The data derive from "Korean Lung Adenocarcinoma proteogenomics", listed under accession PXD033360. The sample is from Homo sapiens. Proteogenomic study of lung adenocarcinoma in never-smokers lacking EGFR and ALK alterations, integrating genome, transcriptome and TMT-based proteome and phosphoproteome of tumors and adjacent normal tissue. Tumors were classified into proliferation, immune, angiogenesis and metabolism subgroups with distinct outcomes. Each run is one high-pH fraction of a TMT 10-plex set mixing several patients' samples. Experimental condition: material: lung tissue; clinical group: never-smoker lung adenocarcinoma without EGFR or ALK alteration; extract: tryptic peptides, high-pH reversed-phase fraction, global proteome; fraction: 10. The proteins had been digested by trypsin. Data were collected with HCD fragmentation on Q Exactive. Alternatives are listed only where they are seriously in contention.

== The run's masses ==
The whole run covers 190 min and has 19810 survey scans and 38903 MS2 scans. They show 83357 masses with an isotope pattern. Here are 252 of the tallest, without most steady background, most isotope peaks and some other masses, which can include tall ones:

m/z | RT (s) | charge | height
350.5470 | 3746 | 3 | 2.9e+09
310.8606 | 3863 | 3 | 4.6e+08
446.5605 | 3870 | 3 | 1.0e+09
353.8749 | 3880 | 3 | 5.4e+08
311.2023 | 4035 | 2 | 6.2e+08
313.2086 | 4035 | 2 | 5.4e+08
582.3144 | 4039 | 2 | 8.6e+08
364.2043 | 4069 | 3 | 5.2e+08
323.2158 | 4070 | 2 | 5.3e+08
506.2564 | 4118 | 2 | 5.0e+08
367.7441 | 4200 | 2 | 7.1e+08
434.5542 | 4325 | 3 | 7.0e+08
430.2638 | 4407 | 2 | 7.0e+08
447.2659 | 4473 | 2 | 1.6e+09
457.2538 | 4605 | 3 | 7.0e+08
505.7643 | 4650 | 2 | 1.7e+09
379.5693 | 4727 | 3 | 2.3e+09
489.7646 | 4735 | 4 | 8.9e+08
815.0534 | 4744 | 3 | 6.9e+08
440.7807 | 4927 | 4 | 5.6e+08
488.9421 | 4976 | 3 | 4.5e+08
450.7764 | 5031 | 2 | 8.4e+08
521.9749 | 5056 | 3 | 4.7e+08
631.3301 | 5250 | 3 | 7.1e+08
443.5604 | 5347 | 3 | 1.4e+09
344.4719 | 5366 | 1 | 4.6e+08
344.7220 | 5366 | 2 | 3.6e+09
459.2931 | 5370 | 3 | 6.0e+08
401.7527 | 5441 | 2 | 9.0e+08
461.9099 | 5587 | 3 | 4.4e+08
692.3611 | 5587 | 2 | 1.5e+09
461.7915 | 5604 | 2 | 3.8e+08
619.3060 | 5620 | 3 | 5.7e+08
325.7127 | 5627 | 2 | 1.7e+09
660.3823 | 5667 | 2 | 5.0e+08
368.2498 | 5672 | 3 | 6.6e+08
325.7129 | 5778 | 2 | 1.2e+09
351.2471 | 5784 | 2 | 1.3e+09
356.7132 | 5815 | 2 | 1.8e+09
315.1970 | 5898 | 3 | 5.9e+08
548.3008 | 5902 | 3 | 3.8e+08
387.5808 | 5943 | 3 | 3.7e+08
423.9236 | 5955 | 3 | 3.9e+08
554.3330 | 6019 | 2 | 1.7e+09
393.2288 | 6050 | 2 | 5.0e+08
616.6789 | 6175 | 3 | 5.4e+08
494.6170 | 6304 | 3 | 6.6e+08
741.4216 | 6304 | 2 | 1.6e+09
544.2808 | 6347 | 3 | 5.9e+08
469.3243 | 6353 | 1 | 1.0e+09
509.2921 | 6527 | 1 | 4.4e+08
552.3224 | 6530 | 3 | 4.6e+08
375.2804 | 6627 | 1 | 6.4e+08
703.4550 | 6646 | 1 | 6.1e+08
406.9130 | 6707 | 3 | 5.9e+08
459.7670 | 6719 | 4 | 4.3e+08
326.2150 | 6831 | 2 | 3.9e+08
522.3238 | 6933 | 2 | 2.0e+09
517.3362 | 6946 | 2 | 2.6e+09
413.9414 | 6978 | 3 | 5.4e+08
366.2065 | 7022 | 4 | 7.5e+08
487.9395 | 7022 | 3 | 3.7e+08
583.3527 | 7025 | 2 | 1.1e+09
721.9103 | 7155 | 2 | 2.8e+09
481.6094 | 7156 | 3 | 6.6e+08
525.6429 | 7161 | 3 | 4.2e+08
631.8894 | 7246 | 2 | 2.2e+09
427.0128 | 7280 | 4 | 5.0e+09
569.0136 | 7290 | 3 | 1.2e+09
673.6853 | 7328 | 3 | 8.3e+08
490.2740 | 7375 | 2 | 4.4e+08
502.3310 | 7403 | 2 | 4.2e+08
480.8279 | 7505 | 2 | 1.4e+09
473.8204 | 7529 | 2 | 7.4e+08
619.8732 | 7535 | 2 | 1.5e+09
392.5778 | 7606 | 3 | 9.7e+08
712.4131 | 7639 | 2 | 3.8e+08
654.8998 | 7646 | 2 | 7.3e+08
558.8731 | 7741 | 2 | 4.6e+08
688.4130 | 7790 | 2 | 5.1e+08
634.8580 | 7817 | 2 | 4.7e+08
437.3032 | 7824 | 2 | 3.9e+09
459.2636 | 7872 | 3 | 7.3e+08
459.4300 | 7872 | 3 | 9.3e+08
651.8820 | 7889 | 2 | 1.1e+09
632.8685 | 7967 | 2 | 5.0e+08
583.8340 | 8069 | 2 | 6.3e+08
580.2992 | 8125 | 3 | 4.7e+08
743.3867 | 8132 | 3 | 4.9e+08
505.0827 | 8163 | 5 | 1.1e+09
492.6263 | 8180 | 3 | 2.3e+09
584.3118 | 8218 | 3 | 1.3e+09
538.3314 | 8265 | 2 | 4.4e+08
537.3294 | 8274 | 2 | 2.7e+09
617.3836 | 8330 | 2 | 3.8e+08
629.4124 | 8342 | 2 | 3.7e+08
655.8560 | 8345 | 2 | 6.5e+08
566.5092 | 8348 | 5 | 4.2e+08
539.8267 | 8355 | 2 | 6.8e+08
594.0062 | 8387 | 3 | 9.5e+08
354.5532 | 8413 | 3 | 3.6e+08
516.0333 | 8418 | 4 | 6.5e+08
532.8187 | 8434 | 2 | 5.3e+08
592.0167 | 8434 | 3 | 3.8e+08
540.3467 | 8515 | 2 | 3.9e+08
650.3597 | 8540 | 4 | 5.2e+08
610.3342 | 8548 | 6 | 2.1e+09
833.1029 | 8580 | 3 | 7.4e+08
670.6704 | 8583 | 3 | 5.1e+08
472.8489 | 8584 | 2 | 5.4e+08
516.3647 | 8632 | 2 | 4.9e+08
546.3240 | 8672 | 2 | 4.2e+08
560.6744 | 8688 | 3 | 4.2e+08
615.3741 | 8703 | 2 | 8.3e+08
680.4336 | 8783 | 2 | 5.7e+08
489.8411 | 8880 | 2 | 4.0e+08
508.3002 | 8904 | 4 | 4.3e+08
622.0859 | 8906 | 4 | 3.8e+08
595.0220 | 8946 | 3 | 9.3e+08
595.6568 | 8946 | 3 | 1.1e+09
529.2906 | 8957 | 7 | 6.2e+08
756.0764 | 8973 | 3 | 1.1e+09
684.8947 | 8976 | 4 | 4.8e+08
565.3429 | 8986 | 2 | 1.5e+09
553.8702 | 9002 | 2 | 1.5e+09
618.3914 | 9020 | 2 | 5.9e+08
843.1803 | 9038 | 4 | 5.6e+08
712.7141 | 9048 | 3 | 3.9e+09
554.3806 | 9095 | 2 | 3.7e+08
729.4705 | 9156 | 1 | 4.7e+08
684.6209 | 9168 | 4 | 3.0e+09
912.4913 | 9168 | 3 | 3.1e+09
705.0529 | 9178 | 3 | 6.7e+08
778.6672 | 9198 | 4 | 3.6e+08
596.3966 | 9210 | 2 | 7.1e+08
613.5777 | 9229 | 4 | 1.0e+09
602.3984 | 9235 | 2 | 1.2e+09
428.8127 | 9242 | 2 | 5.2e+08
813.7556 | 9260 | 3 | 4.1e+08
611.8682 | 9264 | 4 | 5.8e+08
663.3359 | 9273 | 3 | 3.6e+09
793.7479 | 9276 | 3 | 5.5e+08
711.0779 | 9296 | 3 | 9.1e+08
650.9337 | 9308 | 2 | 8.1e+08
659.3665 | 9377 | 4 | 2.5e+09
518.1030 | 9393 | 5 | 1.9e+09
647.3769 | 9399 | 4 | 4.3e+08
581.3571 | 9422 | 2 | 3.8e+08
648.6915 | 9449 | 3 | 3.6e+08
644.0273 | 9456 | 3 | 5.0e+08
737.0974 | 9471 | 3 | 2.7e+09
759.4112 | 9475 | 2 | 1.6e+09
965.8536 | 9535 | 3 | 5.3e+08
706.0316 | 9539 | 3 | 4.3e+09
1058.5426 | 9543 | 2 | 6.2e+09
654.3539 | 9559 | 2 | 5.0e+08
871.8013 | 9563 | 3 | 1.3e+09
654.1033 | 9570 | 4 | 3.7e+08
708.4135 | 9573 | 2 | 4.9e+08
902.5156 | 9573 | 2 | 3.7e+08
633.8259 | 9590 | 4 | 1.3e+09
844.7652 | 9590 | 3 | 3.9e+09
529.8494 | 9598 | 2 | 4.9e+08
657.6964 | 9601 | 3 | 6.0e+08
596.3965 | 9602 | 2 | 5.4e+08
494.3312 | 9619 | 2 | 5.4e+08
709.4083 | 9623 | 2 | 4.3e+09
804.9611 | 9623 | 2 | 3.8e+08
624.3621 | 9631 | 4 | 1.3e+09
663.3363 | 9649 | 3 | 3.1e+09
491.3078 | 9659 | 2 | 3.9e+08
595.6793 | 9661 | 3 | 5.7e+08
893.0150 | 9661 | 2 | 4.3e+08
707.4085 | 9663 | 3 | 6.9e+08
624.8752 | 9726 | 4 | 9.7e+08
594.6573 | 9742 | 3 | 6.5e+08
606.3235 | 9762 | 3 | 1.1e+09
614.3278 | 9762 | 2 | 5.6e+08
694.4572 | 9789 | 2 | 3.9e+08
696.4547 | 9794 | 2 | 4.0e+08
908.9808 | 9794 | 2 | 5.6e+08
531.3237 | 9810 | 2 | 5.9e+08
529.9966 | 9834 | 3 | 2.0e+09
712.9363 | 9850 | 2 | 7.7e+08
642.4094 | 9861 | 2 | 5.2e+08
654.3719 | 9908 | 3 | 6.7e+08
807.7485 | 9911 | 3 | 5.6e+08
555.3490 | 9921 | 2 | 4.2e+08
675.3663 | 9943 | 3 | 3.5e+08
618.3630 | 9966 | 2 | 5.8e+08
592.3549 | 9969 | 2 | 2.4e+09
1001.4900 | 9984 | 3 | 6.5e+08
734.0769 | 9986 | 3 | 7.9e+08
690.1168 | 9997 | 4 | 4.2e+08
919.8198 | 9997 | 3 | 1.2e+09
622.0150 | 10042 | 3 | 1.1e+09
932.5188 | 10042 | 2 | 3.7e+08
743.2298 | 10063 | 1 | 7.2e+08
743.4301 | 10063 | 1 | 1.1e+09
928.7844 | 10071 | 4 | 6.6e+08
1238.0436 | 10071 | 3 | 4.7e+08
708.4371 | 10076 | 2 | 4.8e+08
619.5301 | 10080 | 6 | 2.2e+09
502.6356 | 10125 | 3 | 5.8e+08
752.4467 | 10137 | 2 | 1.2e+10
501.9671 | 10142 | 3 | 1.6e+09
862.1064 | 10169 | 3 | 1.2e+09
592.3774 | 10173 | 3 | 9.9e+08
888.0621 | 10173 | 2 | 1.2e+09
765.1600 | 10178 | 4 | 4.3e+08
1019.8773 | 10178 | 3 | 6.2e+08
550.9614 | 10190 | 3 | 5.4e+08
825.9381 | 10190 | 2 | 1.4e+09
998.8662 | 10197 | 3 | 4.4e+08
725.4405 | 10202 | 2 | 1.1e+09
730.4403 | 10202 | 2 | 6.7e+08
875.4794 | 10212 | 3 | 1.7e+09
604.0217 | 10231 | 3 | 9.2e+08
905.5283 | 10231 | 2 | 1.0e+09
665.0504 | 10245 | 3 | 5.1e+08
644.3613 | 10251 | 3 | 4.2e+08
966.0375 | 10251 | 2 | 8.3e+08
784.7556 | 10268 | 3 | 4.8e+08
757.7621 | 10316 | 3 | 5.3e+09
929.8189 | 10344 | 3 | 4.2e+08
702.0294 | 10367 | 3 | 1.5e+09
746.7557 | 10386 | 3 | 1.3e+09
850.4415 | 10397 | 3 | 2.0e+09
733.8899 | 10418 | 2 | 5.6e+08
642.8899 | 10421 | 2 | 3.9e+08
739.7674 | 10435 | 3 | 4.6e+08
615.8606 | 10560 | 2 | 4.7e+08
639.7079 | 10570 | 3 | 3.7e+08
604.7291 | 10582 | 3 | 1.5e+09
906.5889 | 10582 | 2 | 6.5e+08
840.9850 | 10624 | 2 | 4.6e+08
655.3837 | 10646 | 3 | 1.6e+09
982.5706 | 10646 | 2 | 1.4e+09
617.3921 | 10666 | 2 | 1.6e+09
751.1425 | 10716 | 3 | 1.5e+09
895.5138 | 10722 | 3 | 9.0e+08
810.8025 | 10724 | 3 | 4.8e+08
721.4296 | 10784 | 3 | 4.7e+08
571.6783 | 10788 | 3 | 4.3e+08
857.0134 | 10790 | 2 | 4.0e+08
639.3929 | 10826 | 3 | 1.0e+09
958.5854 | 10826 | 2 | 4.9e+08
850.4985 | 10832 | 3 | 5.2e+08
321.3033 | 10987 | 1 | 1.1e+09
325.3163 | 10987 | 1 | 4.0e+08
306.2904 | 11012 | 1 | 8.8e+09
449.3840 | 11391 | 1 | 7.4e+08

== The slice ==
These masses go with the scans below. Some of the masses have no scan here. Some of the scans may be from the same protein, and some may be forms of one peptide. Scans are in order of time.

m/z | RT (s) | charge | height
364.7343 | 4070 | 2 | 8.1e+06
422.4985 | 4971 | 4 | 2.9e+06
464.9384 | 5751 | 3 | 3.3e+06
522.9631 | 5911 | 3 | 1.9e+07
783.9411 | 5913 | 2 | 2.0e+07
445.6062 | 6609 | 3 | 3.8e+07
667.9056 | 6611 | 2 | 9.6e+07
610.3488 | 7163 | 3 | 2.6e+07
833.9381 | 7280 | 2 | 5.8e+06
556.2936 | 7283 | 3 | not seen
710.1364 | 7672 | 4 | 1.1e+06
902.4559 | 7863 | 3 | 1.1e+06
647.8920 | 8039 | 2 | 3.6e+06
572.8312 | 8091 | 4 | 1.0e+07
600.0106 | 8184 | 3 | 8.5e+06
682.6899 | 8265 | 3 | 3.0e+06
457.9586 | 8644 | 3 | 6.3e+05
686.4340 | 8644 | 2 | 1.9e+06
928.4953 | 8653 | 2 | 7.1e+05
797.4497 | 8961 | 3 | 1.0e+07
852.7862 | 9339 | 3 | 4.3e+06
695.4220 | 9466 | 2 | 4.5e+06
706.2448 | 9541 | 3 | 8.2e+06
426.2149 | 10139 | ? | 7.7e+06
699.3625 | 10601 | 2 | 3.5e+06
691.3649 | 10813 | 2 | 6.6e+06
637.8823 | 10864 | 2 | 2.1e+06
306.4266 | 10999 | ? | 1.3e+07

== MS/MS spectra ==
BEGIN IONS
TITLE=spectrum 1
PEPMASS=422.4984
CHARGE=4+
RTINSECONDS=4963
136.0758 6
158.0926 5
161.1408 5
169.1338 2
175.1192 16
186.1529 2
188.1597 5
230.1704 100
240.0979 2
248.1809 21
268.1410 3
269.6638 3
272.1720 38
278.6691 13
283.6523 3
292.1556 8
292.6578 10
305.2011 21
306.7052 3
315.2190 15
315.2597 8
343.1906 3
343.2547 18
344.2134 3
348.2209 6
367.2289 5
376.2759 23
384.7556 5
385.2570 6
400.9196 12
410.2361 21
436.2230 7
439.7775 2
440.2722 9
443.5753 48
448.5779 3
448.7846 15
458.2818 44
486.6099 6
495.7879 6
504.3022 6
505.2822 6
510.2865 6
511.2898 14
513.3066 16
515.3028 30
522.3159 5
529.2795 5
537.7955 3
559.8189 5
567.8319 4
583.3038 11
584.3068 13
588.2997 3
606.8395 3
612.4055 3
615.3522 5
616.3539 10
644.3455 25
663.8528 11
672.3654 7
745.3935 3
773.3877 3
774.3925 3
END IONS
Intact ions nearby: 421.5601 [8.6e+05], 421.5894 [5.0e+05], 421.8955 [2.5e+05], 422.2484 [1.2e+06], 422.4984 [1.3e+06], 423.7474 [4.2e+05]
Proposed peptides:
* [TMT6plex]-LDGEEQRPRK[TMT6plex] isolated at M+1 | 99%
Source protein: Sulfite oxidase, mitochondrial (SUOX, P51687)
Peak assignments: 230.17 is intact tag, 305.20 is y5^3, 306.71 is y3-NH3^2, 315.22 is y3^2, 315.26 is a1, 343.25 is b1, 376.28 is y1, 384.76 is y4-NH3^2, 385.26 is y4-NH3^2 M+1, 410.24 is y8^3, 440.27 is b2-H2O, 448.58 is y9^3, 448.78 is y5-NH3^2, 458.28 is b2, 513.31 is y6-NH3^2, 515.30 is b3, 529.28 is b7^2, 612.41 is y3-NH3, 616.35 is a4, 644.35 is b4, 663.85 is y9-NH3^2, 672.37 is y9^2, 745.39 is a5, 773.39 is b5, 774.39 is b5 M+1

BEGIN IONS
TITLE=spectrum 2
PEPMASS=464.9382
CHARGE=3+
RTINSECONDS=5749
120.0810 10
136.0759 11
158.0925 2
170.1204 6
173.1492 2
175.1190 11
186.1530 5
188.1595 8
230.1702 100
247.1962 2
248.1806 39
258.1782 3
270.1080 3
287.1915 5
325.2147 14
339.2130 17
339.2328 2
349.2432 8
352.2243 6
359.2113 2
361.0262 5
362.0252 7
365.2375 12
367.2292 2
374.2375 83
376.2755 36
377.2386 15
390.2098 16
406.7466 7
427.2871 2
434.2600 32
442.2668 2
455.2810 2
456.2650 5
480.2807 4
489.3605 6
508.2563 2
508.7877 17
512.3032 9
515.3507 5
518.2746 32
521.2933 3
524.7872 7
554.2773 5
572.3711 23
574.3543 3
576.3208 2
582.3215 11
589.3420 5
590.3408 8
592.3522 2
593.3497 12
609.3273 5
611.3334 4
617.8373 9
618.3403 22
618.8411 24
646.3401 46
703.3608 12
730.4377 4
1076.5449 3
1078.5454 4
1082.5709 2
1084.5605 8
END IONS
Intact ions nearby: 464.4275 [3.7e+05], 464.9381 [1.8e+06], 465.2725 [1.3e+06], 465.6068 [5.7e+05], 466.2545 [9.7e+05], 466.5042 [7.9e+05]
Proposed peptides:
* [TMT6plex]-FGPDGTGRK[TMT6plex] | 98%
Source protein: A-kinase anchor protein 8 (AKAP8, O43823)
Peak assignments: 120.08 is imm. F, 230.17 is intact tag, 258.18 is y2-NH3^2, 270.11 is internal-GPD, 349.24 is a1, 374.24 is y5^2, 376.28 is y1, 377.24 is b1, 434.26 is b2, 480.28 is y7^2, 508.79 is y8^2, 515.35 is y2-NH3, 572.37 is y3-NH3, 618.34 is a4, 646.34 is b4, 703.36 is b5, 730.44 is y5-NH3

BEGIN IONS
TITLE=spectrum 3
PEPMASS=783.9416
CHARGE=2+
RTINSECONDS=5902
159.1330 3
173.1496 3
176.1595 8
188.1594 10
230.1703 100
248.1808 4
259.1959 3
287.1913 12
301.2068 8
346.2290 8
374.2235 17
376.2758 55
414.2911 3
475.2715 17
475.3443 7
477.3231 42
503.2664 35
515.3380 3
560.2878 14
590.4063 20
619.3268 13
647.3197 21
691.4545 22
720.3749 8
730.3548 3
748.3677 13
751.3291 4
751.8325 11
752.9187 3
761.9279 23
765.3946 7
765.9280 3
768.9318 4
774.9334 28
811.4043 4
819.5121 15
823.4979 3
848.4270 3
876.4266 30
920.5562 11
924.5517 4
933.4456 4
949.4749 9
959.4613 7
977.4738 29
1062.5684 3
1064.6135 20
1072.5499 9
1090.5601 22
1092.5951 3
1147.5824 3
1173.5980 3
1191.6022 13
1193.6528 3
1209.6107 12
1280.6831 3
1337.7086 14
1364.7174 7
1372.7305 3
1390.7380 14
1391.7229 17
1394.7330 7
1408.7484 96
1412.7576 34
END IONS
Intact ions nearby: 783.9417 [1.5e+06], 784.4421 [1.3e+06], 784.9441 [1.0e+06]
Proposed peptides:
* [TMT6plex]-GSEGSTQTLTK[TMT6plex] | 99%
Source protein: Protein S100-P (S100P, P25815)
Peak assignments: 230.17 is intact tag, 259.20 is a1, 287.19 is b1, 346.23 is a2, 374.22 is b2, 376.28 is y1, 475.27 is a3, 477.32 is y2, 503.27 is b3, 560.29 is b4, 590.41 is y3, 619.33 is a5, 647.32 is b5, 691.45 is y4, 720.37 is a6, 730.35 is b6-H2O, 748.37 is b6, 774.93 is prec-H2O^2, 819.51 is y5, 848.43 is a7, 876.43 is b7, 920.56 is y6, 949.47 is a8, 959.46 is b8-H2O, 977.47 is b8, 1062.57 is a9, 1064.61 is y8, 1072.55 is b9-H2O, 1090.56 is b9, 1173.60 is b10-H2O, 1191.60 is b10, 1193.65 is y9, 1280.68 is y10

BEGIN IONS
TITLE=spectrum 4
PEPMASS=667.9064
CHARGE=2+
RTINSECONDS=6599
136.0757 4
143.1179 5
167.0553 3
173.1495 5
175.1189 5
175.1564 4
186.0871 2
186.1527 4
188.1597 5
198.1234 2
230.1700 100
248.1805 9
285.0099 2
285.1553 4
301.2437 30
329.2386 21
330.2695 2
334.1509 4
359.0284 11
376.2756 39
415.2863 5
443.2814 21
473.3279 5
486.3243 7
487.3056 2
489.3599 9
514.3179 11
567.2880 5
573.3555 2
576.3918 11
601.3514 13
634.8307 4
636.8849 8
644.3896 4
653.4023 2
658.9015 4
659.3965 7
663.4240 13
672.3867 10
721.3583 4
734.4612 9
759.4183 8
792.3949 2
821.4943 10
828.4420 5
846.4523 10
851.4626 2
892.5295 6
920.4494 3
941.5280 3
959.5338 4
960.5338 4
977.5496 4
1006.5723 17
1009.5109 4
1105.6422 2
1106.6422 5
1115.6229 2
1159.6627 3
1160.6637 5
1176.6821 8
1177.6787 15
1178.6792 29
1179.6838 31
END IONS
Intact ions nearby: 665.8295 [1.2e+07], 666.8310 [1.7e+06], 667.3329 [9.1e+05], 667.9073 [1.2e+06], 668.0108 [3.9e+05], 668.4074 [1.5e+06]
Proposed peptides:
* [TMT6plex]-VNASASSLK[TMT6plex] | 99%
Source protein: Fascin (FSCN1, Q16658)
Peak assignments: 186.09 is internal-NA, 230.17 is intact tag, 301.24 is a1, 329.24 is b1, 376.28 is y1, 415.29 is a2, 443.28 is b2, 486.32 is a3, 489.36 is y2, 514.32 is b3, 573.36 is a4, 576.39 is y3, 601.35 is b4, 644.39 is a5, 658.90 is prec-H2O^2, 659.40 is prec-NH3^2, 663.42 is y4, 672.39 is b5, 734.46 is y5, 759.42 is b6, 821.49 is y6, 828.44 is b7-H2O, 846.45 is b7, 892.53 is y7, 941.53 is b8-H2O, 959.53 is b8, 960.53 is b8 M+1, 1006.57 is y8

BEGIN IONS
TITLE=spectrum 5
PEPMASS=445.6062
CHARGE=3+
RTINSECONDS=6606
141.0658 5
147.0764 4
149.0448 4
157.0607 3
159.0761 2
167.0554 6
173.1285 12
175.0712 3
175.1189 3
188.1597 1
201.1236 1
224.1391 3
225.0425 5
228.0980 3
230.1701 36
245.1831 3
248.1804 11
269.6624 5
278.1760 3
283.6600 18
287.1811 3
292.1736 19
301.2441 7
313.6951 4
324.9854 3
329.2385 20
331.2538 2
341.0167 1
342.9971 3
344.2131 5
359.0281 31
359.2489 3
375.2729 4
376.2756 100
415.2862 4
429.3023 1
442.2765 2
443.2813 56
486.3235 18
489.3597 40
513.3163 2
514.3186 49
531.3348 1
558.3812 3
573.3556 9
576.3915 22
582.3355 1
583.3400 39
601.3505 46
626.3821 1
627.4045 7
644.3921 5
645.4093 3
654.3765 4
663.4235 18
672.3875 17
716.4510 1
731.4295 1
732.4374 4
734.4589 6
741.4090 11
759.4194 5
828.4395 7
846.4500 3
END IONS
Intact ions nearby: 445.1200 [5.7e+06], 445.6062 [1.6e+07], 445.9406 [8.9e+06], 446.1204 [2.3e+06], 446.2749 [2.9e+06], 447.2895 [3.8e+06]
Same neutral mass as scan 4, in a different charge state and at about the same time. Shared peaks include scan 4's b5, b6, b7, y1, y2, y3, y4 and y5.
Proposed peptides:
* [TMT6plex]-VNASASSLK[TMT6plex] | 99%
Source protein: Fascin (FSCN1, Q16658)
Peak assignments: 141.07 is internal-AS-H2O, 147.08 is internal-SS-CO, 157.06 is internal-SS-H2O, 159.08 is internal-AS, 173.13 is internal-SL-CO, 175.07 is internal-SS, 201.12 is internal-SL, 230.17 is intact tag, 245.18 is y2^2, 301.24 is a1, 329.24 is b1, 359.25 is y1-NH3, 376.28 is y1, 415.29 is a2, 443.28 is b2, 486.32 is a3, 489.36 is y2, 514.32 is b3, 558.38 is y3-H2O, 573.36 is a4, 576.39 is y3, 583.34 is b4-H2O, 601.35 is b4, 644.39 is a5, 645.41 is y4-H2O, 654.38 is b5-H2O, 663.42 is y4, 672.39 is b5, 716.45 is y5-H2O, 731.43 is a6, 734.46 is y5, 741.41 is b6-H2O, 759.42 is b6, 828.44 is b7-H2O, 846.45 is b7

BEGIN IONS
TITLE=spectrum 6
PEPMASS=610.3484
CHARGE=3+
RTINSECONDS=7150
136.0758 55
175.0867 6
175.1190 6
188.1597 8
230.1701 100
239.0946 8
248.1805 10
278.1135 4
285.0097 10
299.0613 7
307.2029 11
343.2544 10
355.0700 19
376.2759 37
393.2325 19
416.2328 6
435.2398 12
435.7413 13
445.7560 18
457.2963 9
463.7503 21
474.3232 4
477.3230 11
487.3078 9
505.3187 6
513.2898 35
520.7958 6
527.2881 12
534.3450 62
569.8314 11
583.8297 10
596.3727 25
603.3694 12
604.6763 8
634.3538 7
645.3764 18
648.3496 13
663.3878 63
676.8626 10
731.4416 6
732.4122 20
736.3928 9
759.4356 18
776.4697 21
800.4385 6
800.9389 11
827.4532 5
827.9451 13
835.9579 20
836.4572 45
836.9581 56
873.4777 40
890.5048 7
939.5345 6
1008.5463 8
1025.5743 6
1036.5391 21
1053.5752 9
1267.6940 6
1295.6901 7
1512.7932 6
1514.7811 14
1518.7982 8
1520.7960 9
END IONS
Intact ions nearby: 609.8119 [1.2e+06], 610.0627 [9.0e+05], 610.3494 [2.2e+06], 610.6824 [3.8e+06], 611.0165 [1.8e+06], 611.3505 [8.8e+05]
Proposed peptides:
* [TMT6plex]-LNRYNYIEGTK[TMT6plex] | 95%
* [TMT6plex]-LNRNYYIEGTK[TMT6plex] | 5%
Two adjacent residues could be the other way round.
Source protein: Cytosolic non-specific dipeptidase (CNDP2, Q96KP4)
Peak assignments, taking the likeliest candidate: 136.08 is imm. Y, 230.17 is intact tag, 278.11 is internal-YN, 307.20 is b3^2, 343.25 is b1, 376.28 is y1, 445.76 is b5^2, 457.30 is b2, 477.32 is y2, 527.29 is b6^2, 534.35 is y3, 583.83 is b7^2, 596.37 is b3-NH3, 604.68 is prec-NH3^3, 645.38 is y4-H2O, 648.35 is b8^2, 663.39 is y4, 676.86 is b9^2, 759.44 is b4-NH3, 873.48 is b5-NH3, 890.50 is b5, 939.53 is y6, 1025.57 is a6, 1036.54 is b6-NH3, 1053.58 is b6, 1267.69 is a8, 1295.69 is b8

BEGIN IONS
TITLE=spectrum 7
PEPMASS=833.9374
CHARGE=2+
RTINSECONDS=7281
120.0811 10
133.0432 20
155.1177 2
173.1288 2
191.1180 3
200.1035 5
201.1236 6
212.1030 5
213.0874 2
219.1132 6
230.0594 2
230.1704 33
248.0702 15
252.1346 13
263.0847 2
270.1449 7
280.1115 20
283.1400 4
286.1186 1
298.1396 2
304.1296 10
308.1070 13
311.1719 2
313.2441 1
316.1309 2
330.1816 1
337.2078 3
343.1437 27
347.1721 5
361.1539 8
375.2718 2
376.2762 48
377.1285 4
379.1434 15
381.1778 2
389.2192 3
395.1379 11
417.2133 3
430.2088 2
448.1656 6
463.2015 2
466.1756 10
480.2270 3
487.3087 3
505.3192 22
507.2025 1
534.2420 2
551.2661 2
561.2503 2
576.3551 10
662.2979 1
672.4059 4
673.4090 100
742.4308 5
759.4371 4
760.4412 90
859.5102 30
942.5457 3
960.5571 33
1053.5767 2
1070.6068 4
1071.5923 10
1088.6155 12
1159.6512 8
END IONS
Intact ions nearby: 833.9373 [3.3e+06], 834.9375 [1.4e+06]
Proposed peptides:
* LSC[Carbamidomethyl]FAQTVSPAEK[TMT6plex] | 99%
Source protein: Fascin (FSCN1, Q16658)
Peak assignments: 120.08 is imm. F, 133.04 is imm. C(cam), 173.13 is a2, 191.12 is internal-FA-CO, 200.10 is internal-AQ, 201.12 is b2, 219.11 is internal-FA, 230.06 is internal-SC[Carbamidomethyl]-H2O, 230.17 is intact tag, 248.07 is internal-SC[Carbamidomethyl], 280.11 is internal-C[Carbamidomethyl]F-CO, 298.14 is internal-PAE, 308.11 is internal-C[Carbamidomethyl]F, 343.14 is b3-H2O, 347.17 is internal-FAQ, 361.15 is b3, 376.28 is y1, 377.13 is internal-SC[Carbamidomethyl]F-H2O, 379.14 is internal-C[Carbamidomethyl]FA, 395.14 is internal-SC[Carbamidomethyl]F, 466.18 is internal-SC[Carbamidomethyl]FA, 487.31 is y2-H2O, 505.32 is y2, 507.20 is internal-C[Carbamidomethyl]FAQ, 561.25 is b5-H2O, 576.36 is y3, 673.41 is y4, 742.43 is y5-H2O, 760.44 is y5, 859.51 is y6, 942.55 is y7-H2O, 960.56 is y7, 1070.61 is y8-H2O, 1071.59 is y8-NH3, 1088.62 is y8, 1159.65 is y9

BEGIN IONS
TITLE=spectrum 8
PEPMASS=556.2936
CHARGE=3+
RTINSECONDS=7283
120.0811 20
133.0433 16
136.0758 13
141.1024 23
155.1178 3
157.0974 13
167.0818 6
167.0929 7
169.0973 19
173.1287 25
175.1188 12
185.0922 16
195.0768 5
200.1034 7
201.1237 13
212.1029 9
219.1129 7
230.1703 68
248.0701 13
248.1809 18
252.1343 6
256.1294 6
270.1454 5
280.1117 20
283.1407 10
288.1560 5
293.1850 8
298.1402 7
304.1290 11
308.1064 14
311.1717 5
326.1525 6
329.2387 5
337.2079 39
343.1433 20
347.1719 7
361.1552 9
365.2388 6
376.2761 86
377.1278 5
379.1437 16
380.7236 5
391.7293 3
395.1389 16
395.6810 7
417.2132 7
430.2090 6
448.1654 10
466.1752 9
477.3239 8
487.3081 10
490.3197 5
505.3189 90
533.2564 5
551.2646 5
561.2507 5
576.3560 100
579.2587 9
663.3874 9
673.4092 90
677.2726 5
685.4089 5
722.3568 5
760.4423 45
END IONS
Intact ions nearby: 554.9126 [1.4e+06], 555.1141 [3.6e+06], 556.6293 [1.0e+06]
The same neutral mass as scan 7, in a different charge state and at about the same time. Shared peaks include that scan's b2, b3, y1, y2, y3, y4 and y5.
Proposed peptides:
* LSC[Carbamidomethyl]FAQTVSPAEK[TMT6plex] | 99%
Source protein: Fascin (FSCN1, Q16658)
Peak assignments: 120.08 is imm. F, 133.04 is imm. C(cam), 141.10 is internal-PA-CO, 157.10 is internal-SP-CO, 167.08 is internal-SP-H2O, 169.10 is internal-PA, 173.13 is a2, 185.09 is internal-SP, 200.10 is internal-AQ, 201.12 is b2, 219.11 is internal-FA, 230.17 is intact tag, 248.07 is internal-SC[Carbamidomethyl], 256.13 is internal-SPA, 270.15 is internal-TVS-H2O, 280.11 is internal-C[Carbamidomethyl]F-CO, 288.16 is internal-TVS, 298.14 is internal-PAE, 308.11 is internal-C[Carbamidomethyl]F, 337.21 is y4^2, 343.14 is b3-H2O, 347.17 is internal-FAQ, 361.16 is b3, 376.28 is y1, 377.13 is internal-SC[Carbamidomethyl]F-H2O, 379.14 is internal-C[Carbamidomethyl]FA, 380.72 is y5^2, 395.14 is internal-SC[Carbamidomethyl]F, 466.18 is internal-SC[Carbamidomethyl]FA, 487.31 is y2-H2O, 505.32 is y2, 551.26 is a5, 561.25 is b5-H2O, 576.36 is y3, 579.26 is b5, 673.41 is y4, 760.44 is y5

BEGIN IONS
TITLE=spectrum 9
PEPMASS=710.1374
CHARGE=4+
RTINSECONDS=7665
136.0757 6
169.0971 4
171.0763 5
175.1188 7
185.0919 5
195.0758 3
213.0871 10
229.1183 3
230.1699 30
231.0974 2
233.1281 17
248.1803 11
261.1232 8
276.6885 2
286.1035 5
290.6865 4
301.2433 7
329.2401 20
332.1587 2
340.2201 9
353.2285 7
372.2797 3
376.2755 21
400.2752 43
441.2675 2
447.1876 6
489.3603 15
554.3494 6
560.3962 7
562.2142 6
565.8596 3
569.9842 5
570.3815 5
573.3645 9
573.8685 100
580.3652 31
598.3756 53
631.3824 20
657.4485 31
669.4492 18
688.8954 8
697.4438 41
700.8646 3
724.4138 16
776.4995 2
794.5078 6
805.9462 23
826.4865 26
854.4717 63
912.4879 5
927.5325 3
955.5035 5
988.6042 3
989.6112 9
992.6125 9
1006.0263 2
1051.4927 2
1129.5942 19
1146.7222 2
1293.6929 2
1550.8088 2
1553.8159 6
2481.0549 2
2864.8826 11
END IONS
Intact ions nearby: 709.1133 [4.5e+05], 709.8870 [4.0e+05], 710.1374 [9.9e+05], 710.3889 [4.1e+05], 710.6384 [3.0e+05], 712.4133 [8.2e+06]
Proposed peptides:
* [TMT6plex]-VAPTVETSDPYADDPVRHPALK[TMT6plex] isolated at M+1 | 99%
Source protein: Sulfite oxidase, mitochondrial (SUOX, P51687)
Peak assignments: 136.08 is imm. Y, 169.10 is internal-AP, 185.09 is internal-DP-CO, 213.09 is internal-DP, 229.12 is internal-VE, 230.17 is intact tag, 231.10 is internal-ET, 233.13 is internal-PY-CO, 261.12 is internal-PY, 301.24 is a1, 329.24 is b1, 332.16 is internal-PYA, 353.23 is internal-PVR, 372.28 is a2, 376.28 is y1, 400.28 is b2, 447.19 is internal-DPYA, 489.36 is y2, 560.40 is y3, 562.21 is internal-PYADD, 569.98 is y13^3, 570.38 is a4, 573.87 is y8^2, 580.37 is b4-H2O, 598.38 is b4, 631.38 is y9^2, 657.45 is y4, 669.45 is a5, 688.90 is y10^2, 697.44 is b5, 724.41 is y11^2, 794.51 is y5, 805.95 is y12^2, 826.49 is b6, 854.47 is y13^2, 927.53 is b7, 955.50 is y15^2, 1006.03 is y16^2, 1129.59 is b9, 1146.72 is y8

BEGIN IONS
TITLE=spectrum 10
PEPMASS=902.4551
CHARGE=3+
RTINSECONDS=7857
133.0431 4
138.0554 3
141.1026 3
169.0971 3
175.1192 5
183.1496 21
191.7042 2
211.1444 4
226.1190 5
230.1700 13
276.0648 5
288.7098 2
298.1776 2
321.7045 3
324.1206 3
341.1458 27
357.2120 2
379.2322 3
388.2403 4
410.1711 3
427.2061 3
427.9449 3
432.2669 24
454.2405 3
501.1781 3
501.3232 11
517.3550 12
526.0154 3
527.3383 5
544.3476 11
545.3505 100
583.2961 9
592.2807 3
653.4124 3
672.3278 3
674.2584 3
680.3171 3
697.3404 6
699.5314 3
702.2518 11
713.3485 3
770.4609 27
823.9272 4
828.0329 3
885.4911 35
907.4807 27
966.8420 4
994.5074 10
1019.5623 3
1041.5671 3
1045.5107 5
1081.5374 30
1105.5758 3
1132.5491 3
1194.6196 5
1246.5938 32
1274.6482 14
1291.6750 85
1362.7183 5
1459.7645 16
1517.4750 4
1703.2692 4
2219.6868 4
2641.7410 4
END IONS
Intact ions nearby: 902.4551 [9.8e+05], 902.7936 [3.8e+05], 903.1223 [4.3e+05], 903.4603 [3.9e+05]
Proposed peptides:
* [TMT6plex]-TTLPQDC[Carbamidomethyl]SNPAPLSSPLNGVHDR | 99%
Source protein: Beta-galactosidase (GLB1, P16278)
Peak assignments: 133.04 is imm. C(cam), 141.10 is internal-PA-CO, 169.10 is internal-PA, 175.12 is y1, 183.15 is internal-LP-CO, 211.14 is internal-LP, 226.12 is internal-PQ, 230.17 is intact tag, 276.06 is internal-DC[Carbamidomethyl], 298.18 is internal-PLS, 341.15 is internal-PQD, 379.23 is internal-PAPL, 427.21 is y3, 432.27 is b2, 454.24 is y8^2, 501.18 is internal-PQDC[Carbamidomethyl], 517.36 is a3, 527.34 is b3-H2O, 545.35 is b3, 583.30 is y5, 680.32 is y6-NH3, 697.34 is y6, 702.25 is internal-PQDC[Carbamidomethyl]SN, 770.46 is b5, 885.49 is b6, 907.48 is y8, 994.51 is y9, 1045.51 is b7, 1081.54 is y10, 1132.55 is b8, 1194.62 is y11, 1246.59 is b9, 1274.65 is y12-NH3, 1291.68 is y12, 1362.72 is y13, 1459.76 is y14

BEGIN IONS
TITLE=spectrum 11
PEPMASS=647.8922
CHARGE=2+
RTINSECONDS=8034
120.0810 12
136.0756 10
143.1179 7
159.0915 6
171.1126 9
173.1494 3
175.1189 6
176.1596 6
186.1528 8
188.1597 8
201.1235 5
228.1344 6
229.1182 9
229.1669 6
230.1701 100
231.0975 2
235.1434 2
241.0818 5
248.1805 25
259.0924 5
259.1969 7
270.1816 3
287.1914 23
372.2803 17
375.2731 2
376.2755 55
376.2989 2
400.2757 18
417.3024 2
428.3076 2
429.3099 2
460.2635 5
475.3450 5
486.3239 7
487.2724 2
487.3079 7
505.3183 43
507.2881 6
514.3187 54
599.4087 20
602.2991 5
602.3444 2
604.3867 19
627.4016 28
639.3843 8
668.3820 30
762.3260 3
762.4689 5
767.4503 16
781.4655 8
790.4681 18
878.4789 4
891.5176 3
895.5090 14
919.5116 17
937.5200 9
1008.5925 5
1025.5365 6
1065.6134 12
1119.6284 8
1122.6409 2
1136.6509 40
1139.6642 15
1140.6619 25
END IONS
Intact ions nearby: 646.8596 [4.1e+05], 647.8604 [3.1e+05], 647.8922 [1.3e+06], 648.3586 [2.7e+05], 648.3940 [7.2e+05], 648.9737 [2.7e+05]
Proposed peptides:
* [TMT6plex]-GLNIYEK[TMT6plex] | 99%
Source protein: Ezrin (EZR, P15311)
Peak assignments: 136.08 is imm. Y, 228.13 is internal-LN, 230.17 is intact tag, 259.20 is a1, 287.19 is b1, 372.28 is a2, 376.28 is y1, 400.28 is b2, 486.32 is a3, 487.31 is y2-H2O, 505.32 is y2, 514.32 is b3, 599.41 is a4, 627.40 is b4, 639.38 is prec-NH3^2, 668.38 is y3, 762.47 is a5, 781.47 is y4, 790.47 is b5, 878.48 is y5-NH3, 891.52 is a6, 895.51 is y5, 919.51 is b6, 1008.59 is y6

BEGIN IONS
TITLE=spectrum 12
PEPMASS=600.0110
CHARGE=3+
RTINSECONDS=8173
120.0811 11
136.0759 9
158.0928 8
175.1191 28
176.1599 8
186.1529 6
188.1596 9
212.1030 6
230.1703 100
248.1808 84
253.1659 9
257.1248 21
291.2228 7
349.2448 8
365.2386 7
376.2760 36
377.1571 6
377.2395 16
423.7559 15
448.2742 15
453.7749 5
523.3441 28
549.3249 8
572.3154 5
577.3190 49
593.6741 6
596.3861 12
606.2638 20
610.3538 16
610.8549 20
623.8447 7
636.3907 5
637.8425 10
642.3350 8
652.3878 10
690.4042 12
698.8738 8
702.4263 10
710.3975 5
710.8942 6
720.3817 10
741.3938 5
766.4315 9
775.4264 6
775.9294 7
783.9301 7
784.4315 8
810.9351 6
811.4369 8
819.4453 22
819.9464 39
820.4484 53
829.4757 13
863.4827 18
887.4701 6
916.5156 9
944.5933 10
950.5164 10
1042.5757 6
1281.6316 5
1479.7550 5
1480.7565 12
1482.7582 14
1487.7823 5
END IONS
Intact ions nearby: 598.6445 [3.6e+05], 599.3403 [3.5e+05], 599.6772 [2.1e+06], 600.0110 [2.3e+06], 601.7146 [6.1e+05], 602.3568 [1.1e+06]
Proposed peptides:
* [TMT6plex]-FAELRSPNEFK[TMT6plex] isolated at M+2 | 99%
Source protein: Cytosolic non-specific dipeptidase (CNDP2, Q96KP4)
Peak assignments: 120.08 is imm. F, 230.17 is intact tag, 349.24 is a1, 376.28 is y1, 377.24 is b1, 423.76 is b5^2, 448.27 is b2, 523.34 is y2, 549.32 is a3, 577.32 is b3, 610.35 is y8^2, 610.85 is y8^2 M+1, 652.39 is y3, 690.40 is b4, 710.40 is y10^2, 710.89 is y10^2 M+1, 766.43 is y4, 829.48 is b5-NH3, 863.48 is y5, 916.52 is b6-NH3, 950.52 is y6

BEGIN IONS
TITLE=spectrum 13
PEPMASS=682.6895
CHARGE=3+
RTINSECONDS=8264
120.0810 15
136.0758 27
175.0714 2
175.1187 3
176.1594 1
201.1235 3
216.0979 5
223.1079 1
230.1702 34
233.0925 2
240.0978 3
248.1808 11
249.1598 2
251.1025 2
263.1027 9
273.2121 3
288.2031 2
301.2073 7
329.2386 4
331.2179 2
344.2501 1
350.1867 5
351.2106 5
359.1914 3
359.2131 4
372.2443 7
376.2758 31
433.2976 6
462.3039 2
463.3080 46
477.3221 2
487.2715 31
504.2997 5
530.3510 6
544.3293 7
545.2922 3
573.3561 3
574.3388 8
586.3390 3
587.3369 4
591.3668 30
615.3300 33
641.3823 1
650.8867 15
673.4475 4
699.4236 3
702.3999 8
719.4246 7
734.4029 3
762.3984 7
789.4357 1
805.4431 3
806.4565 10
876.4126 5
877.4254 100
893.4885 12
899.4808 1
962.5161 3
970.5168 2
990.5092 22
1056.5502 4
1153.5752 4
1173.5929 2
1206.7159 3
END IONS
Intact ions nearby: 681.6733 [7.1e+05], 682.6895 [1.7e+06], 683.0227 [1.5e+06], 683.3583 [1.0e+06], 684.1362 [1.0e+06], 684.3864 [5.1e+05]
Proposed peptides:
* [TMT6plex]-AADQFDIYSSQQSK[TMT6plex] | 99%
Source protein: UPF0461 protein C5orf24 (C5orf24, Q7Z6I8)
Peak assignments: 120.08 is imm. F, 136.08 is imm. Y, 175.07 is internal-SS, 216.10 is internal-SQ, 223.11 is internal-YS-CO, 230.17 is intact tag, 233.09 is internal-YS-H2O, 251.10 is internal-YS, 263.10 is internal-FD, 273.21 is a1, 301.21 is b1, 344.25 is a2, 351.21 is y4-H2O^2, 372.24 is b2, 376.28 is y1, 463.31 is y2, 487.27 is b3, 573.36 is y3-H2O, 574.34 is y3-NH3, 587.34 is a4, 591.37 is y3, 615.33 is b4, 702.40 is y4-NH3, 719.42 is y4, 734.40 is a5, 762.40 is b5, 789.44 is y5-NH3, 806.46 is y5, 877.43 is b6, 893.49 is y6, 962.52 is a7, 990.51 is b7, 1056.55 is y7, 1153.58 is b8

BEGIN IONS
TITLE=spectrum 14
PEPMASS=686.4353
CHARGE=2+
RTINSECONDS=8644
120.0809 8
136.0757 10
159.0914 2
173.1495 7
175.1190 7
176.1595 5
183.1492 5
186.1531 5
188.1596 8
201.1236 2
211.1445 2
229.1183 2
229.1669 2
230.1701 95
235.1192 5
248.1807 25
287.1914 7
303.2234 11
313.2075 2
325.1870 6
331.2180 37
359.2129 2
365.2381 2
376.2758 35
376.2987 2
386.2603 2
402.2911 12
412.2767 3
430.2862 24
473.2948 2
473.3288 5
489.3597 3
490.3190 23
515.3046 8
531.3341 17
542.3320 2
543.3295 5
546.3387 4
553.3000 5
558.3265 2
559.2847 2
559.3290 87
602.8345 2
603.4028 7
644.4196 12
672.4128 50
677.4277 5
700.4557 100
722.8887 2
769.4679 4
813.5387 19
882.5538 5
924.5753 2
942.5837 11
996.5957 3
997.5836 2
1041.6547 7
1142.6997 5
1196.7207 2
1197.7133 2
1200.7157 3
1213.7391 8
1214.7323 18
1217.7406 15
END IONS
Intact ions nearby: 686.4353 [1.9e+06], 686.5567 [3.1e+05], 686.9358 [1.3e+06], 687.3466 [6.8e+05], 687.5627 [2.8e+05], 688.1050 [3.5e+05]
Proposed peptides:
* [TMT6plex]-TVELPLNK[TMT6plex] | 99%
Source protein: U3 small nucleolar RNA-associated protein 14 homolog A (UTP14A, Q9BVJ6)
Peak assignments: 183.15 is internal-LP-CO, 201.12 is internal-VE-CO, 211.14 is internal-LP, 229.12 is internal-VE, 230.17 is intact tag, 303.22 is a1, 325.19 is internal-PLN, 331.22 is b1, 376.28 is y1, 402.29 is a2, 412.28 is b2-H2O, 430.29 is b2, 473.29 is y2-NH3, 490.32 is y2, 531.33 is a3, 559.33 is b3, 603.40 is y3, 644.42 is a4, 672.41 is b4, 677.43 is prec-H2O^2, 700.46 is y4, 769.47 is b5, 813.54 is y5, 882.55 is b6, 924.58 is y6-H2O, 942.58 is y6, 996.60 is b7, 1041.65 is y7

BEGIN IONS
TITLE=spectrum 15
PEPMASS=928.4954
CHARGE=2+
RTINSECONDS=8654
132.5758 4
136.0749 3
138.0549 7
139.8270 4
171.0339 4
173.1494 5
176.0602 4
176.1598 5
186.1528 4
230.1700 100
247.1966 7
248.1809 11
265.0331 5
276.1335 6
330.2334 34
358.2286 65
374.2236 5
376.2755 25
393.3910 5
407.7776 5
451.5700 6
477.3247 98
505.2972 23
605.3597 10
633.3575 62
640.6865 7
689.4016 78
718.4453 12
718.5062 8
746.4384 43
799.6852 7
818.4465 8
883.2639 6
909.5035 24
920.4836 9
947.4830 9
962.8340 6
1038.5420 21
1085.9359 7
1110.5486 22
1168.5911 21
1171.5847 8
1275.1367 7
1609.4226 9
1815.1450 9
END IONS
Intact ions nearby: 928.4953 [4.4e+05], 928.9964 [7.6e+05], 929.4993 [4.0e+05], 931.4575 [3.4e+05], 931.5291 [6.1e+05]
Proposed peptides:
* [TMT6plex]-QFQLYEEPDTK[TMT6plex] | 99%
Source protein: A-kinase anchor protein 8 (AKAP8, O43823)
Peak assignments: 136.07 is imm. Y, 230.17 is intact tag, 276.13 is internal-FQ, 330.23 is a1, 358.23 is b1, 376.28 is y1, 477.32 is y2, 505.30 is b2, 605.36 is a3, 633.36 is b3, 689.40 is y4, 718.45 is a4, 746.44 is b4, 818.45 is y5, 909.50 is b5, 947.48 is y6, 1038.54 is b6, 1110.55 is y7

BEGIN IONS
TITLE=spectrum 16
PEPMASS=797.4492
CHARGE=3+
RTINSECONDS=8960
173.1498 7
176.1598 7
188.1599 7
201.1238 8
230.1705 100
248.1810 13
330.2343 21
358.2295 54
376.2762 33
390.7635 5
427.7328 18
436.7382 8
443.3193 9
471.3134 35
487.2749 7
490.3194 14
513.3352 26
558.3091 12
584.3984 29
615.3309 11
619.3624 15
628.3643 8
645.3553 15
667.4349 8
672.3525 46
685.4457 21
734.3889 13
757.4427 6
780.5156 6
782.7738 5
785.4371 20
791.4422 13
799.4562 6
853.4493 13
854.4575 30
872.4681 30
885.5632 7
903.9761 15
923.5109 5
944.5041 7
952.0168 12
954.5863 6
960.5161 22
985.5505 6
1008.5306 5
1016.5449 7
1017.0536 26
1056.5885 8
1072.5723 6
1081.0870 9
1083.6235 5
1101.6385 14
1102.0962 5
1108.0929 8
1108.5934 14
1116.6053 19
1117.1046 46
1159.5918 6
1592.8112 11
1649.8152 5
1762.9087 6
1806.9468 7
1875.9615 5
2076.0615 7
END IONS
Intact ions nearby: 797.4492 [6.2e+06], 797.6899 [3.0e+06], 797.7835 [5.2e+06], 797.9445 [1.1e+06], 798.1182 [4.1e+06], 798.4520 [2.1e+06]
Proposed peptides:
* [TMT6plex]-QLLTLSSELSQARDENK[TMT6plex] | 99%
Source protein: Ezrin (EZR, P15311)
Peak assignments: 201.12 is internal-LS, 230.17 is intact tag, 330.23 is a1, 358.23 is b1, 376.28 is y1, 443.32 is a2, 471.31 is b2, 490.32 is y2, 584.40 is b3, 619.36 is y3, 645.36 is y9^2, 667.43 is b4-H2O, 685.45 is b4, 734.39 is y4, 780.52 is b5-H2O, 791.44 is prec-H2O^3, 853.45 is y13^2, 885.56 is b6, 903.98 is y14^2, 944.50 is y6-NH3, 954.59 is b7-H2O, 960.52 is y15^2, 1017.05 is y16^2, 1083.62 is b8-H2O, 1101.64 is b8, 1159.59 is y8-NH3, 1592.81 is y12, 1806.95 is y14

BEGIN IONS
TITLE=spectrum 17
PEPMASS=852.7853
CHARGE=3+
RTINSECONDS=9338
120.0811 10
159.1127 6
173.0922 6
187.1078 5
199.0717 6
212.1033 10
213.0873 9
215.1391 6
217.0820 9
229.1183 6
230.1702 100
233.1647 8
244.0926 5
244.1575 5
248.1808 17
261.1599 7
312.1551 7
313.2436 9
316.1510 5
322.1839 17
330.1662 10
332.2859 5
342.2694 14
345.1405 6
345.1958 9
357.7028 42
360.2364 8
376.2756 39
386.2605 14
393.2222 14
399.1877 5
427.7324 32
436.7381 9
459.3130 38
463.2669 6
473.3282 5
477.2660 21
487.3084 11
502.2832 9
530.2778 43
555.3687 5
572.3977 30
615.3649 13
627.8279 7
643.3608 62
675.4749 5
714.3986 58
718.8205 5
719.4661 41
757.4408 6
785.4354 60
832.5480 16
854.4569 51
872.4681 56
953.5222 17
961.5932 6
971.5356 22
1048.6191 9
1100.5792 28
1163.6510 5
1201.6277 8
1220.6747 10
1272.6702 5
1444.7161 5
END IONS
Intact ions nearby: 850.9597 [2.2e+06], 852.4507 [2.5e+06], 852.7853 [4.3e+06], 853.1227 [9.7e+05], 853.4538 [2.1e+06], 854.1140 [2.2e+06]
Proposed peptides:
* [TMT6plex]-N[Deamidated]GQLAASVETAGDSELFLM[Oxidation]K[TMT6plex] | 90%
Source protein: Fascin (FSCN1, Q16658)
Peak assignments: 120.08 is imm. F, 159.11 is internal-SV-CO, 173.09 is internal-TA, 187.11 is internal-SV, 199.07 is internal-SE-H2O, 217.08 is internal-SE, 229.12 is internal-VE, 230.17 is intact tag, 233.16 is internal-LF-CO, 244.09 is internal-AGD, 261.16 is internal-LF, 312.16 is internal-VET-H2O, 316.15 is internal-SVE, 330.17 is internal-VET, 345.14 is internal-TAGD, 345.20 is b1, 376.28 is y1, 459.31 is y2-CH4SO, 502.28 is a3, 530.28 is b3, 572.40 is y3-CH4SO, 615.36 is a4, 643.36 is b4, 714.40 is b5, 719.47 is y4-CH4SO, 757.44 is a6, 785.44 is b6, 832.55 is y5-CH4SO, 854.46 is b7-H2O, 872.47 is b7, 953.52 is b8-H2O, 961.59 is y6-CH4SO, 971.54 is b8, 1048.62 is y7-CH4SO, 1100.58 is b9, 1163.65 is y8-CH4SO, 1201.63 is b10, 1220.67 is y9-CH4SO, 1272.67 is b11, 1444.72 is b13

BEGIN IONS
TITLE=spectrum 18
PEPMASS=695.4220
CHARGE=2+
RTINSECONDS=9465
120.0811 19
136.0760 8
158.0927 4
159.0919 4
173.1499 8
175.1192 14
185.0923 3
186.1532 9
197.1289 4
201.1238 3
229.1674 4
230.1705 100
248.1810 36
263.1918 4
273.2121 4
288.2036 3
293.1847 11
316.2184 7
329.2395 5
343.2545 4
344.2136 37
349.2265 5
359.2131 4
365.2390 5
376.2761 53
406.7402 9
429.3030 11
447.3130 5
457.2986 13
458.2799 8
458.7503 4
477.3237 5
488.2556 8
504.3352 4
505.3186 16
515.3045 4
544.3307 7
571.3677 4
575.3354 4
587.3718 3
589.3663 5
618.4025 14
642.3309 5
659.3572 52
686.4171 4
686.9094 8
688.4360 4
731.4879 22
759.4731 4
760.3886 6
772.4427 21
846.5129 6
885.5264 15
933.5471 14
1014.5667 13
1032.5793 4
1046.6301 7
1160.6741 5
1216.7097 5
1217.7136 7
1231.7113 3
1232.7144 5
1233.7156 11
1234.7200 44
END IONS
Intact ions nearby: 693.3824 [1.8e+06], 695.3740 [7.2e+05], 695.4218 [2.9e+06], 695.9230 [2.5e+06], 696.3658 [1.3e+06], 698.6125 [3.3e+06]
Proposed peptides:
* [TMT6plex]-NLSDLLEK[TMT6plex] | 99%
Source protein: Protein O-glucosyltransferase 3 (POGLUT3, Q7Z4H8) (or a close relative)
Peak assignments: 201.12 is internal-LS, 230.17 is intact tag, 316.22 is a1, 344.21 is b1, 376.28 is y1, 429.30 is a2, 457.30 is b2, 505.32 is y2, 515.30 is y7-NH3^2, 544.33 is b3, 618.40 is y3, 642.33 is b4-NH3, 659.36 is b4, 686.42 is prec-H2O^2, 686.91 is prec-NH3^2, 731.49 is y4, 772.44 is b5, 846.51 is y5, 885.53 is b6, 933.55 is y6, 1014.57 is b7, 1046.63 is y7

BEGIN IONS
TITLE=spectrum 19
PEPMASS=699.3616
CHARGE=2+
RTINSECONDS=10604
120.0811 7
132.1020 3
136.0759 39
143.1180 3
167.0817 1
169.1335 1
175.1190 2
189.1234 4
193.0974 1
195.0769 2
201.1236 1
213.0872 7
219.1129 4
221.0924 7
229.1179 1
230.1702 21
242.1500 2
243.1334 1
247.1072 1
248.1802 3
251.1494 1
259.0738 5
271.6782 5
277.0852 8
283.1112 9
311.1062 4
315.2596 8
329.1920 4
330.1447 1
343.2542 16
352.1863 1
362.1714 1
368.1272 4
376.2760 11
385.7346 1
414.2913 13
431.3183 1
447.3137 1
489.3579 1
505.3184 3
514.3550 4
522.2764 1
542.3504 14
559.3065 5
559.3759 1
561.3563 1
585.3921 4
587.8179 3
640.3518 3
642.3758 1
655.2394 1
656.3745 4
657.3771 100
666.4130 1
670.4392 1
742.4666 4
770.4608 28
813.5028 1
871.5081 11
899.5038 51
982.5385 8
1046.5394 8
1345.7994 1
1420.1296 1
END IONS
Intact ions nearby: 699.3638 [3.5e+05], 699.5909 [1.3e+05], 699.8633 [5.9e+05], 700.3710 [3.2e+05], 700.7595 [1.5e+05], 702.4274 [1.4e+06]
Proposed peptides:
* [TMT6plex]-IAQDLEM[Oxidation]YGI | 99%
Source protein: Ezrin (EZR, P15311)
Peak assignments: 132.10 is y1, 136.08 is imm. Y, 189.12 is y2, 193.10 is internal-YG-CO, 201.12 is internal-DL-CO, 221.09 is internal-YG, 229.12 is internal-DL, 230.17 is intact tag, 243.13 is internal-LE, 259.07 is internal-EM[Oxidation]-H2O, 277.09 is internal-EM[Oxidation], 283.11 is internal-M[Oxidation]Y-CO, 311.11 is internal-M[Oxidation]Y, 315.26 is a1, 343.25 is b1, 352.19 is y3, 368.13 is internal-M[Oxidation]YG, 414.29 is b2, 514.36 is a3, 542.35 is b3, 640.35 is b4-NH3, 657.38 is b4, 742.47 is a5, 770.46 is b5, 871.51 is a6, 899.50 is b6, 982.54 is b7-CH4SO, 1046.54 is b7

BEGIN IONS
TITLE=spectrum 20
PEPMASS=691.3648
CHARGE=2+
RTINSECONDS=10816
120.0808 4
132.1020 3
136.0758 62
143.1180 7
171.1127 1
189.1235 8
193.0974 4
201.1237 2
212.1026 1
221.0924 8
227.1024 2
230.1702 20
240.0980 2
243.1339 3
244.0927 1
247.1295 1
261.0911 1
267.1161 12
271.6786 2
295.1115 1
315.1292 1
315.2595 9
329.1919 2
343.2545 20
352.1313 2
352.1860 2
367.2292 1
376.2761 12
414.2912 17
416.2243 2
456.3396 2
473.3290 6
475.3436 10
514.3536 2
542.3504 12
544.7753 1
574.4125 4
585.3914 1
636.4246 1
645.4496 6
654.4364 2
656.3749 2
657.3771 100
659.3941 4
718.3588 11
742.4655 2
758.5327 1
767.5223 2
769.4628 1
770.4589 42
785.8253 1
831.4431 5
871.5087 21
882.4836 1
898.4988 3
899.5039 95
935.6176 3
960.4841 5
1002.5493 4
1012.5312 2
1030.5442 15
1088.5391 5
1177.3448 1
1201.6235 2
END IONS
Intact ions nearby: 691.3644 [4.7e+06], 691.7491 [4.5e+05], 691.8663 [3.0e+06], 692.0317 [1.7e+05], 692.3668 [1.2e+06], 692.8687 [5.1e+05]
Against scan 19, the neutral mass is about 15.99 Da lighter. Shared peaks include scan 19's b2, b3, b4, b5, b6, y1, y2 and y3. Moved by the same mass: that scan's b7 to 1030.54.
Proposed peptides:
* [TMT6plex]-IAQDLEMYGI | 99%
Source protein: Ezrin (EZR, P15311)
Peak assignments: 132.10 is y1, 136.08 is imm. Y, 171.11 is y2-H2O, 189.12 is y2, 193.10 is internal-YG-CO, 221.09 is internal-YG, 230.17 is intact tag, 243.13 is internal-LE, 244.09 is internal-QD, 261.09 is internal-EM, 267.12 is internal-MY-CO, 295.11 is internal-MY, 315.13 is internal-AQD, 315.26 is a1, 343.25 is b1, 352.13 is internal-MYG, 352.19 is y3, 414.29 is b2, 514.35 is a3, 542.35 is b3, 657.38 is b4, 742.47 is a5, 770.46 is b5, 871.51 is a6, 882.48 is b6-NH3, 899.50 is b6, 1002.55 is a7, 1012.53 is b7-H2O, 1030.54 is b7

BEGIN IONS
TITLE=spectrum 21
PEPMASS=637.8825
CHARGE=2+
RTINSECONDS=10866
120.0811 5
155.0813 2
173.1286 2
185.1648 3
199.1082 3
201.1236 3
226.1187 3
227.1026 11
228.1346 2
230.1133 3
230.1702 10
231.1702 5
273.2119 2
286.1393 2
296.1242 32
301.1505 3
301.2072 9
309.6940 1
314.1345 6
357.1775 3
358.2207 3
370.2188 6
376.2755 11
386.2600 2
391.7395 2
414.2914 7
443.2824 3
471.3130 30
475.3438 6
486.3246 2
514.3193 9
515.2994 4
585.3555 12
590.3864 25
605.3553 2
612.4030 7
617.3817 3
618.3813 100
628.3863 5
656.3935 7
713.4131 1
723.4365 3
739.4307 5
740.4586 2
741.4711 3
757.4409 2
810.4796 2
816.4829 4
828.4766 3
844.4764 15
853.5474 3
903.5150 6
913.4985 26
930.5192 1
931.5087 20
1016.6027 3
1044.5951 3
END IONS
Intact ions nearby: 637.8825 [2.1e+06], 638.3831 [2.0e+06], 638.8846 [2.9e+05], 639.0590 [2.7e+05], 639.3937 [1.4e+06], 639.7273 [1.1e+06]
Proposed peptides:
* [TMT6plex]-ALGFPESLVI | 99%
Source protein: UV excision repair protein RAD23 homolog A (RAD23A, P54725)
Peak assignments: 120.08 is imm. F, 173.13 is internal-SL-CO, 199.11 is internal-PE-CO, 201.12 is internal-SL, 227.10 is internal-PE, 230.17 is intact tag, 231.17 is y2, 273.21 is a1, 296.12 is internal-PES-H2O, 301.21 is b1, 314.13 is internal-PES, 414.29 is b2, 471.31 is b3, 590.39 is a4, 618.38 is b4, 816.48 is a6, 844.48 is b6, 903.52 is a7, 913.50 is b7-H2O, 931.51 is b7, 1016.60 is a8, 1044.60 is b8

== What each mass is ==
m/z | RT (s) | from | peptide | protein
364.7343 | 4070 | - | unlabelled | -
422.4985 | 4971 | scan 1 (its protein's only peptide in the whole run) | [TMT6plex]-LDGEEQRPRK[TMT6plex] isolated at M+1 | SUOX (rests on one peptide)
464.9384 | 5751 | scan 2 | [TMT6plex]-FGPDGTGRK[TMT6plex] | AKAP8
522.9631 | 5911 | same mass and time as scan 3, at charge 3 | [TMT6plex]-GSEGSTQTLTK[TMT6plex] | S100P
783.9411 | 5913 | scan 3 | [TMT6plex]-GSEGSTQTLTK[TMT6plex] | S100P
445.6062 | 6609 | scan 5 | [TMT6plex]-VNASASSLK[TMT6plex] | FSCN1
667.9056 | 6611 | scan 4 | [TMT6plex]-VNASASSLK[TMT6plex] | FSCN1
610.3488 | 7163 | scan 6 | [TMT6plex]-LNRYNYIEGTK[TMT6plex] | CNDP2
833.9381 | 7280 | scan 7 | LSC[Carbamidomethyl]FAQTVSPAEK[TMT6plex] | FSCN1
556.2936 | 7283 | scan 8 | LSC[Carbamidomethyl]FAQTVSPAEK[TMT6plex] | FSCN1
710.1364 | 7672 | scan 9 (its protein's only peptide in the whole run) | [TMT6plex]-VAPTVETSDPYADDPVRHPALK[TMT6plex] isolated at M+1 | SUOX (rests on one peptide)
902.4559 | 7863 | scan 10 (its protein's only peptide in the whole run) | [TMT6plex]-TTLPQDC[Carbamidomethyl]SNPAPLSSPLNGVHDR | GLB1 (rests on one peptide)
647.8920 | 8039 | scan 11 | [TMT6plex]-GLNIYEK[TMT6plex] | EZR
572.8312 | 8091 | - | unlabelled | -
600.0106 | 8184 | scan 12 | [TMT6plex]-FAELRSPNEFK[TMT6plex] isolated at M+2 | CNDP2
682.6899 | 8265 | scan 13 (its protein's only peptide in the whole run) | [TMT6plex]-AADQFDIYSSQQSK[TMT6plex] | C5orf24 (rests on one peptide)
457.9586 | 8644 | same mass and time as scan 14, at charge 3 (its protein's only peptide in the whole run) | [TMT6plex]-TVELPLNK[TMT6plex] | UTP14A (rests on one peptide)
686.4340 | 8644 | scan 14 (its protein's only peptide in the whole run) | [TMT6plex]-TVELPLNK[TMT6plex] | UTP14A (rests on one peptide)
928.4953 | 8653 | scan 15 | [TMT6plex]-QFQLYEEPDTK[TMT6plex] | AKAP8
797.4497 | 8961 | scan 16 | [TMT6plex]-QLLTLSSELSQARDENK[TMT6plex] | EZR
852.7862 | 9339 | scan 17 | [TMT6plex]-N[Deamidated]GQLAASVETAGDSELFLM[Oxidation]K[TMT6plex] | FSCN1
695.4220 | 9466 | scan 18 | [TMT6plex]-NLSDLLEK[TMT6plex] | POGLUT3 (or a close relative)
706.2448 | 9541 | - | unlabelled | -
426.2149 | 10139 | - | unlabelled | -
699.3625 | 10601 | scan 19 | [TMT6plex]-IAQDLEM[Oxidation]YGI | EZR
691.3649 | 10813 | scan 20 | [TMT6plex]-IAQDLEMYGI | EZR
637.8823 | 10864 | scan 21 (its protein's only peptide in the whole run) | [TMT6plex]-ALGFPESLVI | RAD23A (rests on one peptide)
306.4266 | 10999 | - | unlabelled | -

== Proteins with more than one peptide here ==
- Scans 1 and 9: 2 peptides of Sulfite oxidase, mitochondrial (SUOX, P51687). These scans cover residues 166-187 and 475-484 of its 545 residues.
- Scans 2 and 15: 2 peptides of A-kinase anchor protein 8 (AKAP8, O43823). These scans cover residues 296-304 and 307-317 of its 692 residues.
- Scans 4, 5, 7, 8 and 17: 3 peptides of Fascin (FSCN1, Q16658). These scans cover residues 33-41, 119-131 and 360-379 of its 493 residues.
- Scans 6 and 12: 2 peptides of Cytosolic non-specific dipeptidase (CNDP2, Q96KP4). These scans cover residues 365-375 and 451-461 of its 475 residues.
- Scans 11, 16, 19 and 20: 3 peptides of Ezrin (EZR, P15311). These scans cover residues 194-203, 224-230 and 530-546 of its 586 residues.